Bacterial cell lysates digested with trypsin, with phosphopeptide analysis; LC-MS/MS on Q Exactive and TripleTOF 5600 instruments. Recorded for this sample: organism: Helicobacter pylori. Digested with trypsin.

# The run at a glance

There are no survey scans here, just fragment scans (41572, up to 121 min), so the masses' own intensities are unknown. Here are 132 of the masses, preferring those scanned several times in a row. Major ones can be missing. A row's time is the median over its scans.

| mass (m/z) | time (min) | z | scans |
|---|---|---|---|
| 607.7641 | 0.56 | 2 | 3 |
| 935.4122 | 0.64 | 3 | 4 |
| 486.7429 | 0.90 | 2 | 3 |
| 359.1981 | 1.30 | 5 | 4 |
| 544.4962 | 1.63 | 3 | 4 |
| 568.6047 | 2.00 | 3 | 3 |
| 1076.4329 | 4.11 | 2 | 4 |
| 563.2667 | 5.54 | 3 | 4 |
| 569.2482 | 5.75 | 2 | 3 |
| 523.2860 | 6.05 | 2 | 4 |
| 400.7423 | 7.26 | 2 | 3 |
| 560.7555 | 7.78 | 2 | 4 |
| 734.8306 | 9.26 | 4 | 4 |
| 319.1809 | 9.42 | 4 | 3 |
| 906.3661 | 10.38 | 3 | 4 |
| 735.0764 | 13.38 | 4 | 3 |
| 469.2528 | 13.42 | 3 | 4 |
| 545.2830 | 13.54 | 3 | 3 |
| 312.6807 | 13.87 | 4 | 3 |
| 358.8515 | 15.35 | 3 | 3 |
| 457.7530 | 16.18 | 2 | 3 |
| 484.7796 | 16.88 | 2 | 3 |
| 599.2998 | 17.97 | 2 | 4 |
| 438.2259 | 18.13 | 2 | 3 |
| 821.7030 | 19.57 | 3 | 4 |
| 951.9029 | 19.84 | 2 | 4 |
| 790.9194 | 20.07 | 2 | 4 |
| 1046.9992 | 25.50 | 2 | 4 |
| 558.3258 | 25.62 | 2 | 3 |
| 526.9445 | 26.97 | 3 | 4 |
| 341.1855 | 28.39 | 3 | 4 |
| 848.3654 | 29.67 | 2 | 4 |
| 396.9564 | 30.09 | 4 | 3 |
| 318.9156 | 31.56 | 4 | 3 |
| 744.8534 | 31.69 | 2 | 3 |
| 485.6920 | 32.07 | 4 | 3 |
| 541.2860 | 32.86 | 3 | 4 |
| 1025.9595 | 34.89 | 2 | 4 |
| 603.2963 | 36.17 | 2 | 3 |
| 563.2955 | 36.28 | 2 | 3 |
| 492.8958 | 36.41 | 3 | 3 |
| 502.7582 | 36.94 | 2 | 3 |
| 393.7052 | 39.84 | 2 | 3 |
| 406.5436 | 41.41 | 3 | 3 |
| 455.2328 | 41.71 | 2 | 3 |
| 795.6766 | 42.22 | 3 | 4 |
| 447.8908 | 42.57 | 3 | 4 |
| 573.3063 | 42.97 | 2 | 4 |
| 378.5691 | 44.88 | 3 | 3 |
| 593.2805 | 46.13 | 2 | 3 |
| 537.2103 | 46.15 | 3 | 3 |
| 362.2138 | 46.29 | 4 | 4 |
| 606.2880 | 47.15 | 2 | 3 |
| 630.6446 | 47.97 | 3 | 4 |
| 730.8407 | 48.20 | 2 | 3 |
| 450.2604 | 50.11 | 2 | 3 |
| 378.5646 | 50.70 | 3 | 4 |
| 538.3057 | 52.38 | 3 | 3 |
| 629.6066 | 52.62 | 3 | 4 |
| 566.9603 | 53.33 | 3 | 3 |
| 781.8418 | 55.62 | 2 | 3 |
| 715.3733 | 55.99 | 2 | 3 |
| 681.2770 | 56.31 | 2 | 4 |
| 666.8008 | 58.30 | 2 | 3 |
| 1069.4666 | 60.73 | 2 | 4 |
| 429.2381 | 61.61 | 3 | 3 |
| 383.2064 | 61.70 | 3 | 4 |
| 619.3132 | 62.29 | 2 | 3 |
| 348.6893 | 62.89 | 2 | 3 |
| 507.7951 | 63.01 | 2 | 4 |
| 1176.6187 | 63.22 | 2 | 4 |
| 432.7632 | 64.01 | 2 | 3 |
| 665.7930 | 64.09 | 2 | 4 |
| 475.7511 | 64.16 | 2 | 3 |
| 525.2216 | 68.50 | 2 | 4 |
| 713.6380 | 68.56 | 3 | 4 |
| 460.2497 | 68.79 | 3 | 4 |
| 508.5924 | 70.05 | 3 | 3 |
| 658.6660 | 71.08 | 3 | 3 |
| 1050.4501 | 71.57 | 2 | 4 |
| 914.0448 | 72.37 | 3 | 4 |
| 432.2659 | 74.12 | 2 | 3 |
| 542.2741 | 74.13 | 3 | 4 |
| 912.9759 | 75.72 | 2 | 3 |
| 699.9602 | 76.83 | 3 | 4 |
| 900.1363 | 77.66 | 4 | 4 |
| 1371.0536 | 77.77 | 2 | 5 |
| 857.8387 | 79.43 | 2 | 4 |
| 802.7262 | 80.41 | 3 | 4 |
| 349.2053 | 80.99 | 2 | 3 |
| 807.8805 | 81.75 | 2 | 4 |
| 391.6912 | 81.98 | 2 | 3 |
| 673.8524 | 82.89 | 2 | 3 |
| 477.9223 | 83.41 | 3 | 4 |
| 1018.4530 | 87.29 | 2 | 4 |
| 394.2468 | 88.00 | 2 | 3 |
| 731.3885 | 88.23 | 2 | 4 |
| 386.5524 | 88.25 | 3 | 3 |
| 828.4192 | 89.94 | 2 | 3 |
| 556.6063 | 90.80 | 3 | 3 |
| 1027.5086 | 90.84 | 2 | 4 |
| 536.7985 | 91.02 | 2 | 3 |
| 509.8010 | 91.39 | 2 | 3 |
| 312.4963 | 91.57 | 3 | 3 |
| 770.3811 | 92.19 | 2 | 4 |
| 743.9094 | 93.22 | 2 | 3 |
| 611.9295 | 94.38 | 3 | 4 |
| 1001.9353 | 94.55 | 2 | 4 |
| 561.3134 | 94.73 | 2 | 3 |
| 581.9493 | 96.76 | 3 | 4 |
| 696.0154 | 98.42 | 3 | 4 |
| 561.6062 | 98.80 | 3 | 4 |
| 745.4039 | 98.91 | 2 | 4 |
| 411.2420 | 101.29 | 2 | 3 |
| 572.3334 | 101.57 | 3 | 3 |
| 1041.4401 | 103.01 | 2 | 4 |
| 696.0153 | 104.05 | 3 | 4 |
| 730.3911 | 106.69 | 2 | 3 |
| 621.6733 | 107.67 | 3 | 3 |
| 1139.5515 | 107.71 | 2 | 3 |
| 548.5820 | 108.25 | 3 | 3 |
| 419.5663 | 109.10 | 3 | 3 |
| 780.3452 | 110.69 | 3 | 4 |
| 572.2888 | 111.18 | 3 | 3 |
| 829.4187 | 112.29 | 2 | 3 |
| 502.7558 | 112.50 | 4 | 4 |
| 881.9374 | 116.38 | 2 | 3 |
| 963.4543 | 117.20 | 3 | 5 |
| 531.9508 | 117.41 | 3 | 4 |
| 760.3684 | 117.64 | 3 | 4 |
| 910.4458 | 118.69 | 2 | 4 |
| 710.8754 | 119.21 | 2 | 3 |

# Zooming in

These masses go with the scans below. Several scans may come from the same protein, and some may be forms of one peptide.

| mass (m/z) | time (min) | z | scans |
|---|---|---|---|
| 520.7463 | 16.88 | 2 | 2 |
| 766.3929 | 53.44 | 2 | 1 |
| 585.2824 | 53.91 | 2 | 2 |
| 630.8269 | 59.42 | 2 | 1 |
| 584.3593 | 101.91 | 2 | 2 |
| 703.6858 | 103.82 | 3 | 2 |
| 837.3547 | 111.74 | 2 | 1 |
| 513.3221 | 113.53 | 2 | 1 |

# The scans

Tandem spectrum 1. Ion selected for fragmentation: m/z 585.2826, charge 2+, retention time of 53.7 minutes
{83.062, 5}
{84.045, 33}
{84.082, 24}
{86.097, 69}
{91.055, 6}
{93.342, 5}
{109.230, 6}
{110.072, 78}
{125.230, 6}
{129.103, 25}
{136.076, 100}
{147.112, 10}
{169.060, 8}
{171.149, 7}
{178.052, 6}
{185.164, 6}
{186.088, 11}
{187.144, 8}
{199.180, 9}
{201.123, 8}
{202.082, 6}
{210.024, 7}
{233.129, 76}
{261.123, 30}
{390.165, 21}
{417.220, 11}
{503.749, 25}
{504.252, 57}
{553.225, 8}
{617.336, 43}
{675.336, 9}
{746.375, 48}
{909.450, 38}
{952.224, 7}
Fragment annotation: imm. Y = 136.08; a2 = 233.13; imm. L/I = 86.10; y5 = 504.25; y7 = 746.38; y6 = 617.34; y8 = 909.45; imm. E-H2O = 84.05; b2 = 261.12; y9^2 = 503.75; internal PYE = 390.17; y4 = 417.22; internal GQ = 186.09; b4 = 553.23; internal LS = 201.12; internal SGG = 202.08
Match: YPYELSGGQR
Assignment confidence: confident, 99%
Alternative assignments: -
Protein: ABC transporter ATP-binding protein (F7218_00745, A0A7K1NYK4)

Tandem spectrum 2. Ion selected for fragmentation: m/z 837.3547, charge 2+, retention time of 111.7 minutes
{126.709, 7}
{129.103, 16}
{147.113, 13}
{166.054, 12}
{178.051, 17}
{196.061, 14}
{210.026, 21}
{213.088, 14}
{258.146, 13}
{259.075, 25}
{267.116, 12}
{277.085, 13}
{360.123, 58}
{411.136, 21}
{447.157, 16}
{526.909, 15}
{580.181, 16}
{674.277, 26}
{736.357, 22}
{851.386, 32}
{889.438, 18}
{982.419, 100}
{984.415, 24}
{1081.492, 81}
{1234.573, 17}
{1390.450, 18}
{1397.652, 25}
Fragment annotation: y8 = 982.42; y9 = 1081.49; b3-H2O = 360.12; y7 = 851.39; b6-H2O = 674.28; y12 = 1397.65; b2-H2O = 259.08; y6 = 736.36; y1-H2O = 129.10; b4-H2O = 447.16; b2-CH4SO = 213.09; y2-H2O = 258.15; y1 = 147.11; b2 = 277.09
Match: EM(ox)TSQVMDTMDIEK
Assignment confidence: fairly confident, 90%
Alternative assignments: -
Protein: a variant or close relative of Elongation factor 4 (lepA, O25122)

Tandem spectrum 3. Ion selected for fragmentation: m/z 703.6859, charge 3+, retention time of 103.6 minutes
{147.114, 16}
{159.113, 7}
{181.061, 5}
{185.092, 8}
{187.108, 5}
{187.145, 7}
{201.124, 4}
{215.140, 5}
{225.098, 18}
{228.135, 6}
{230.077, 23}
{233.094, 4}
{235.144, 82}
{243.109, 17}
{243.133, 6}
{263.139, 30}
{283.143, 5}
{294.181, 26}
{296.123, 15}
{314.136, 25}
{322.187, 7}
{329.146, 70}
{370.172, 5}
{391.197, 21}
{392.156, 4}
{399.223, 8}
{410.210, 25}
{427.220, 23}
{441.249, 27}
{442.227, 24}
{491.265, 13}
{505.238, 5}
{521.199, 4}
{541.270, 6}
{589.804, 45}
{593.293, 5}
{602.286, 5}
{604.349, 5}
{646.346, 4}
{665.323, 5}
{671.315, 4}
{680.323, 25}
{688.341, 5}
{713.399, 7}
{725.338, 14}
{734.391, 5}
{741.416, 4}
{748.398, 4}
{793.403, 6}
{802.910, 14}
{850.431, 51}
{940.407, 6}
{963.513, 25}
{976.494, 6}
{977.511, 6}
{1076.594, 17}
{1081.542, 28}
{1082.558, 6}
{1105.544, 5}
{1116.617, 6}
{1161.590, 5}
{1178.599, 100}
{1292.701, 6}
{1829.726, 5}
Fragment annotation: y10 = 1178.60; a2 = 235.14; y10^2 = 589.80; b2 = 263.14; y9 = 1081.54; internal PSE = 314.14; internal PSEL = 427.22; b3 = 391.20; y1 = 147.11; internal PSE-H2O = 296.12; y14^2 = 802.91; y4 = 491.27; internal HIA = 322.19; internal PPENHI = 688.34; y5 = 604.35; b4 = 505.24; b6-H2O = 671.32; y11^2 = 646.35
Match: YVQNPSELPPENHIAC(cam)IK
Assignment confidence: confident, 99%
Alternative assignments: -
Protein: a variant or close relative of Elongation factor 4 (lepA, O25122)
Probable second peptide in the scan: NDVLIGISTSGNSK (2+, m/z 702.87): b2 = 230.08; b3 = 329.15; b4 = 442.23; y6 = 593.29; y7 = 680.32; y8 = 793.40; y9 = 850.43; y10 = 963.51; y11 = 1076.59

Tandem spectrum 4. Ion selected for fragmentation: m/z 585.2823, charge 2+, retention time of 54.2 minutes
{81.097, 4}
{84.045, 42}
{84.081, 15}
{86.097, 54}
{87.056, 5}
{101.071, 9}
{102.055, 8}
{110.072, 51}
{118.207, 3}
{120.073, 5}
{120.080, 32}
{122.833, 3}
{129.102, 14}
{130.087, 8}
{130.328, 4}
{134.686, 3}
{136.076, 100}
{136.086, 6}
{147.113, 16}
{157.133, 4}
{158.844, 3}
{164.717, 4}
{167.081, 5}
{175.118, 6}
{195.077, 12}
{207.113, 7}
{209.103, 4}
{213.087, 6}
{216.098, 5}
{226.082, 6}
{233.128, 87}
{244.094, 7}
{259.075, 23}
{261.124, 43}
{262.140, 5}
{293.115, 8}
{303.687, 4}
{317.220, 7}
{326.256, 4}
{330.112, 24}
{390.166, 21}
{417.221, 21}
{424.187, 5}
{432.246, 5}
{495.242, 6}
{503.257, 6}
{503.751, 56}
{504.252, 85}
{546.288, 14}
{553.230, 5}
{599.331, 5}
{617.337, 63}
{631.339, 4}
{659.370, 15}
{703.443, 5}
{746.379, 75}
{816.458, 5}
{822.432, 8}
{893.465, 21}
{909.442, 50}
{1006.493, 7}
Same precursor as scan 1. Recurring here: scan 1's b2, b4, y4, y5, y6, y7, y8 and y9^2.
Fragment annotation: imm. Y = 136.08; a2 = 233.13; y5 = 504.25; y7 = 746.38; y6 = 617.34; y9^2 = 503.75; imm. L/I = 86.10; y8 = 909.44; b2 = 261.12; imm. E-H2O = 84.05; internal PYE = 390.17; y4 = 417.22; imm. Q = 101.07; internal YE = 293.12; imm. E = 102.06; y9 = 1006.49; y1 = 175.12; y9-NH3^2 = 495.24; b3 = 424.19; b4 = 553.23; y6-H2O = 599.33
Match: YPYELSGGQR
Assignment confidence: confident, 99%
Alternative assignments: -
Protein: ABC transporter ATP-binding protein (F7218_00745, A0A7K1NYK4)

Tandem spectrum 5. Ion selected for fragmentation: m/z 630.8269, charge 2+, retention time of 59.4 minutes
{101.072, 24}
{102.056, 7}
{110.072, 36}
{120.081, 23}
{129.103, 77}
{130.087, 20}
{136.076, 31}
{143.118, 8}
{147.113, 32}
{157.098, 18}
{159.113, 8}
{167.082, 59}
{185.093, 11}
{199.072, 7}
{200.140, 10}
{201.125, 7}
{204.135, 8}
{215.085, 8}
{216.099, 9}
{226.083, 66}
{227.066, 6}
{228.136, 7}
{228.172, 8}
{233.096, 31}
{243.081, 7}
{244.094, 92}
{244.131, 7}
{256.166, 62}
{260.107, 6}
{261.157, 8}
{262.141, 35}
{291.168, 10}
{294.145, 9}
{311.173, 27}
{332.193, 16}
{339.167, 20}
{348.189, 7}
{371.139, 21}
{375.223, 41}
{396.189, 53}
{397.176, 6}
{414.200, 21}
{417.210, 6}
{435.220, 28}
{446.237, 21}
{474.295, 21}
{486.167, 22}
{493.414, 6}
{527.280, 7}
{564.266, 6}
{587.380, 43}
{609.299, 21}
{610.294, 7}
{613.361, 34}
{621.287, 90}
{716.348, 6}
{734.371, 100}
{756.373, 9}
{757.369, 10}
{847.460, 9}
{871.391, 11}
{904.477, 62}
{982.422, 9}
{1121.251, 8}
Fragment annotation: y8 = 734.37; b2 = 244.09; y7 = 621.29; y1-H2O = 129.10; b2-H2O = 226.08; y10 = 904.48; b4-H2O = 396.19; y1 = 147.11; y5 = 435.22; b4 = 414.20; y1-NH3 = 130.09; b3-H2O = 339.17; y3 = 291.17; internal NI-CO = 200.14; a2 = 216.10; y9 = 847.46; y2 = 204.14; y4 = 348.19; b5 = 527.28; a1 = 102.06; internal NI = 228.14; y5-H2O = 417.21; b4-NH3 = 397.18; y6 = 564.27; b2-NH3 = 227.07
Match: ENIGIIGESGSGK
Assignment confidence: confident, 99%
Alternative assignments: -
Protein: ABC transporter ATP-binding protein (F7218_00745, A0A7K1NYK4)
Probable second peptide in the scan: EMQDFYNANK (2+, m/z 630.27): y2 = 261.16; y3 = 332.19; y4 = 446.24; y5 = 609.30; y6 = 756.37

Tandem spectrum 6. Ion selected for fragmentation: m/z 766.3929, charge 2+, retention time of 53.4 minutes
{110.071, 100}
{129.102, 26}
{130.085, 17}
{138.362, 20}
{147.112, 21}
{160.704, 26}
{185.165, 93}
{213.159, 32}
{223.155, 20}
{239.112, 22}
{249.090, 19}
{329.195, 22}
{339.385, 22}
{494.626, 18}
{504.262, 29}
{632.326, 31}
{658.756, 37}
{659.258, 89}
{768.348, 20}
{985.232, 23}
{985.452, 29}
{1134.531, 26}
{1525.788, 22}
Fragment annotation: a2 = 185.17; b2 = 213.16; y5 = 632.33; y4 = 504.26; y1-H2O = 129.10; y9 = 1134.53; y1 = 147.11; y1-NH3 = 130.09
Match: VLNAM(ox)QQVQLDEK
Assignment confidence: fairly confident, 90%
Alternative assignments: -
Protein: ABC transporter ATP-binding protein (F7218_00745, A0A7K1NYK4)

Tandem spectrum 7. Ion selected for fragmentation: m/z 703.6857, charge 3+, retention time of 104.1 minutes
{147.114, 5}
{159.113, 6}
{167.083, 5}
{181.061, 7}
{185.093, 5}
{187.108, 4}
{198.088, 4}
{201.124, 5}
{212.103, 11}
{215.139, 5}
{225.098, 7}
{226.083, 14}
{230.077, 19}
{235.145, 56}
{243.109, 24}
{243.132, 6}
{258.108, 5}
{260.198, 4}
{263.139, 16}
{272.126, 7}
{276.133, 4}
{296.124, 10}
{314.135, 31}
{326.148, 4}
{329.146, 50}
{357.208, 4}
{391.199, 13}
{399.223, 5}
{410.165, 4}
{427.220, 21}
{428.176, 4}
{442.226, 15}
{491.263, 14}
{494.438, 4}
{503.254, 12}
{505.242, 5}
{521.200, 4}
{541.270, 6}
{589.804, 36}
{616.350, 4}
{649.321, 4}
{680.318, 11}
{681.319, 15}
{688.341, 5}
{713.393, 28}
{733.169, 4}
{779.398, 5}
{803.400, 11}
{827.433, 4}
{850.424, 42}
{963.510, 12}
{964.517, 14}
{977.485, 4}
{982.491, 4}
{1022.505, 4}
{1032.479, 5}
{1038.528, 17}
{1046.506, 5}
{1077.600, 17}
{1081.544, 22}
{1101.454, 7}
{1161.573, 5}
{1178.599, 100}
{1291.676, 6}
The same precursor as scan 3. Shared peaks include that scan's b2, b3, b4, y1, y4, y9, y10 and y10^2.
Fragment annotation: y10 = 1178.60; a2 = 235.15; y10^2 = 589.80; internal PSE = 314.14; y9 = 1081.54; internal PSEL = 427.22; b2 = 263.14; y4 = 491.26; b3 = 391.20; internal PSE-H2O = 296.12; y9^2 = 541.27; y11 = 1291.68; y10-NH3 = 1161.57; b4 = 505.24; y1 = 147.11; internal PPENHI = 688.34; y2 = 260.20; internal NPSE = 428.18
Match: YVQNPSELPPENHIAC(cam)IK
Assignment confidence: confident, 99%
Alternative assignments: -
Protein: a variant or close relative of Elongation factor 4 (lepA, O25122)
Probable second peptide in the scan: NDVLIGISTSGNSK (2+, m/z 702.87): b2 = 230.08; b3 = 329.15; y7 = 680.32; y9 = 850.42; y10 = 963.51

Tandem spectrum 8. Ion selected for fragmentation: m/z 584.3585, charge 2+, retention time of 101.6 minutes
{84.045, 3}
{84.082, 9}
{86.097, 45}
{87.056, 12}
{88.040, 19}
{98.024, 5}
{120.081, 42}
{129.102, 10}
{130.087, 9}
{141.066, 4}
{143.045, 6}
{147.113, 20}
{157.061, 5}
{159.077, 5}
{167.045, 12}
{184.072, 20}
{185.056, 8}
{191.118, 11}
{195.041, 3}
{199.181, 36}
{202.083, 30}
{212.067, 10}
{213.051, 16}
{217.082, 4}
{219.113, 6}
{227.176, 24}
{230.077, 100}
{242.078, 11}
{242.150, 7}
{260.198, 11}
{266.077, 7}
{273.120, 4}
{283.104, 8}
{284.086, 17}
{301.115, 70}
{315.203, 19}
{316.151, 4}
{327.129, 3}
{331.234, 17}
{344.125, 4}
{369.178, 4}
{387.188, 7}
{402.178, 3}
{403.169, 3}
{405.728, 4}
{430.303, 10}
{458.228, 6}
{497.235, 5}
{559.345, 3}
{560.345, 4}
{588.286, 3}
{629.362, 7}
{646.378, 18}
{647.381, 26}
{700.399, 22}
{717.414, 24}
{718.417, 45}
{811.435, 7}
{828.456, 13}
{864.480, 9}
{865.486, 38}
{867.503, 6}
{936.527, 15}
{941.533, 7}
Fragment annotation: imm. L/I = 86.10; a2 = 199.18; b2 = 227.18; y7 = 700.40; y1 = 147.11; y3 = 315.20; y8 = 828.46; imm. N = 87.06; y1-H2O = 129.10; imm. K-NH3 = 84.08; y1-NH3 = 130.09; y8-NH3 = 811.44; y9 = 941.53; y6 = 629.36; y8-H2O^2 = 405.73; internal ASN = 273.12; imm. Q-NH3 = 84.05
Match: LLIQASNLPAK
Assignment confidence: tentative, 55%
Alternative assignments: LLLQASNLPAK (tentative, 40%)
I/L variants: identical fragment masses.
Protein: ABC transporter ATP-binding protein (F7218_00745, A0A7K1NYK4)

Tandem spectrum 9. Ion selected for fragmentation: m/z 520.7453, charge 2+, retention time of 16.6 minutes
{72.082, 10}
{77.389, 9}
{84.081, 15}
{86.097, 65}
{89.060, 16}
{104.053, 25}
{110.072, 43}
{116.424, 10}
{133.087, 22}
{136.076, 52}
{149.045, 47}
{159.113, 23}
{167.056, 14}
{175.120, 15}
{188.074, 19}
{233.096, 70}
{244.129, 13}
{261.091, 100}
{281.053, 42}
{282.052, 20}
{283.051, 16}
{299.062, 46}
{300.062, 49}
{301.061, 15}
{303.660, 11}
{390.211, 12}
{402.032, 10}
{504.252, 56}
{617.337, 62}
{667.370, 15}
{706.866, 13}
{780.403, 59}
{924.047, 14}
Fragment annotation: b2 = 261.09; a2 = 233.10; imm. L/I = 86.10; y5 = 617.34; y6 = 780.40; y4 = 504.25; imm. Y = 136.08; imm. M = 104.05; y1 = 175.12; y3 = 390.21
Match: MEYLNQSR
Assignment confidence: confident, 99%
Alternative assignments: -
Protein: Elongation factor 4 (lepA, O25122)

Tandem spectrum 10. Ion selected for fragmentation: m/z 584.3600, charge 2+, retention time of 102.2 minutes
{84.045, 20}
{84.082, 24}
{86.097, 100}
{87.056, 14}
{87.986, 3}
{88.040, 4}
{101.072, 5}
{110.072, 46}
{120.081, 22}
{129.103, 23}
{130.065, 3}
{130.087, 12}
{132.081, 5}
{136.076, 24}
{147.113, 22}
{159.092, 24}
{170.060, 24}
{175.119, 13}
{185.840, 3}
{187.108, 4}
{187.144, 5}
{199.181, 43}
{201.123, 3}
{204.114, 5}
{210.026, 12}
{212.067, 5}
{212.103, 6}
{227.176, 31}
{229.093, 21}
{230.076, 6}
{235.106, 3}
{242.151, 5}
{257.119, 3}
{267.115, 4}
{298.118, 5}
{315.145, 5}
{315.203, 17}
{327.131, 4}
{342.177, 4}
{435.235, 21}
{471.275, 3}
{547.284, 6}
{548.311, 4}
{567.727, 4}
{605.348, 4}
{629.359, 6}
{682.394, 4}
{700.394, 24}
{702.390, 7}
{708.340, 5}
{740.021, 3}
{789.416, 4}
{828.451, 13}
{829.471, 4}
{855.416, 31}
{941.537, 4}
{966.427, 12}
Fragment annotation: imm. L/I = 86.10; a2 = 199.18; b2 = 227.18; y7 = 700.39; imm. K-NH3 = 84.08; y1-H2O = 129.10; y1 = 147.11; imm. Q-NH3 = 84.05; y3 = 315.20; imm. N = 87.06; y8 = 828.45; y1-NH3 = 130.09; y6 = 629.36; imm. Q = 101.07; y9 = 941.54; y7-H2O = 682.39; y2-NH3 = 201.12; y9^2 = 471.28
Match: LLIQASNLPAK
Assignment confidence: tentative, 55%
Alternative assignments: LLLQASNLPAK (tentative, 40%)
I/L variants: identical fragment masses.
Protein: ABC transporter ATP-binding protein (F7218_00745, A0A7K1NYK4)

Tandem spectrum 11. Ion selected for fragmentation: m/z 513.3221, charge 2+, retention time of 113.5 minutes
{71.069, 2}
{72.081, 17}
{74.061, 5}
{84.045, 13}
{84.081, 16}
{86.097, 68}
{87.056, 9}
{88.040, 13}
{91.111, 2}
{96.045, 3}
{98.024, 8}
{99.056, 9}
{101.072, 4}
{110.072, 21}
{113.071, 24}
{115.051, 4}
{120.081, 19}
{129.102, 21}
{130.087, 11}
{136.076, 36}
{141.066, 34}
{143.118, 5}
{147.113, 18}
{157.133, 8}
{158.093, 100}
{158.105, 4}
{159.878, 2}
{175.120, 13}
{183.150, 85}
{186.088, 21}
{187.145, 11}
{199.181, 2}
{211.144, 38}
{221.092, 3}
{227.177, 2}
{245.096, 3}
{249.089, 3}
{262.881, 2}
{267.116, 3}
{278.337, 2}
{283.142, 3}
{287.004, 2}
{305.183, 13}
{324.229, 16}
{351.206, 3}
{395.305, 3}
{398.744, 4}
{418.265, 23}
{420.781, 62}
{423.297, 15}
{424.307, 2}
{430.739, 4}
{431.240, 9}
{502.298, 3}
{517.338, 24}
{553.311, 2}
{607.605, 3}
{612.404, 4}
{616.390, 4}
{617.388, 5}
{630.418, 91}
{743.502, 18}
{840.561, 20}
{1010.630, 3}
Fragment annotation: a2 = 158.09; y6 = 630.42; internal PI-CO = 183.15; imm. L/I = 86.10; y8^2 = 420.78; internal PI = 211.14; y5 = 517.34; y4 = 418.27; y1-H2O = 129.10; b2 = 186.09; y8 = 840.56; y7 = 743.50; y1 = 147.11; imm. V = 72.08; internal PIL = 324.23; imm. K-NH3 = 84.08; internal PILV = 423.30; y3 = 305.18; y1-NH3 = 130.09; a1 = 87.06; imm. T = 74.06; y6-H2O = 612.40; b3 = 283.14; internal IL-CO = 199.18; internal IL = 227.18
Match: NAPILVLGTK
Assignment confidence: confident, 99%
Alternative assignments: -
Protein: Glutamate racemase (HP0549, Q75XF0)

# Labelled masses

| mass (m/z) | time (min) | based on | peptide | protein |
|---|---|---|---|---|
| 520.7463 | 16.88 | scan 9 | MEYLNQSR | lepA |
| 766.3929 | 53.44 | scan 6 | VLNAM(ox)QQVQLDEK | ABC transporter ATP-binding protein (A0A7K1NYK4) |
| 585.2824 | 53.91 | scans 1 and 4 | YPYELSGGQR | ABC transporter ATP-binding protein (A0A7K1NYK4) |
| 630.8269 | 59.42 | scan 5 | ENIGIIGESGSGK | ABC transporter ATP-binding protein (A0A7K1NYK4) |
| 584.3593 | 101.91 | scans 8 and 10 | LLIQASNLPAK (I or L uncertain) | ABC transporter ATP-binding protein (A0A7K1NYK4) |
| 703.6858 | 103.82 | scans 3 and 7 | YVQNPSELPPENHIAC(cam)IK | a variant or close relative of lepA |
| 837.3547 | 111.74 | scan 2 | EM(ox)TSQVMDTMDIEK | a variant or close relative of lepA |
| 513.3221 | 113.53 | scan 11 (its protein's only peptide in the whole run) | NAPILVLGTK | Glutamate racemase (Q75XF0) (rests on one peptide) |

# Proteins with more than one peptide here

- Scans 1, 4, 5, 6, 8 and 10: 4 peptides of ABC transporter ATP-binding protein (F7218_00745, A0A7K1NYK4). These scans cover residues 125-137, 142-151, 244-254 and 299-311 of its 516 residues.
- Scans 2, 3, 7 and 9: 3 peptides of Elongation factor 4 (lepA, O25122) or of its close relatives.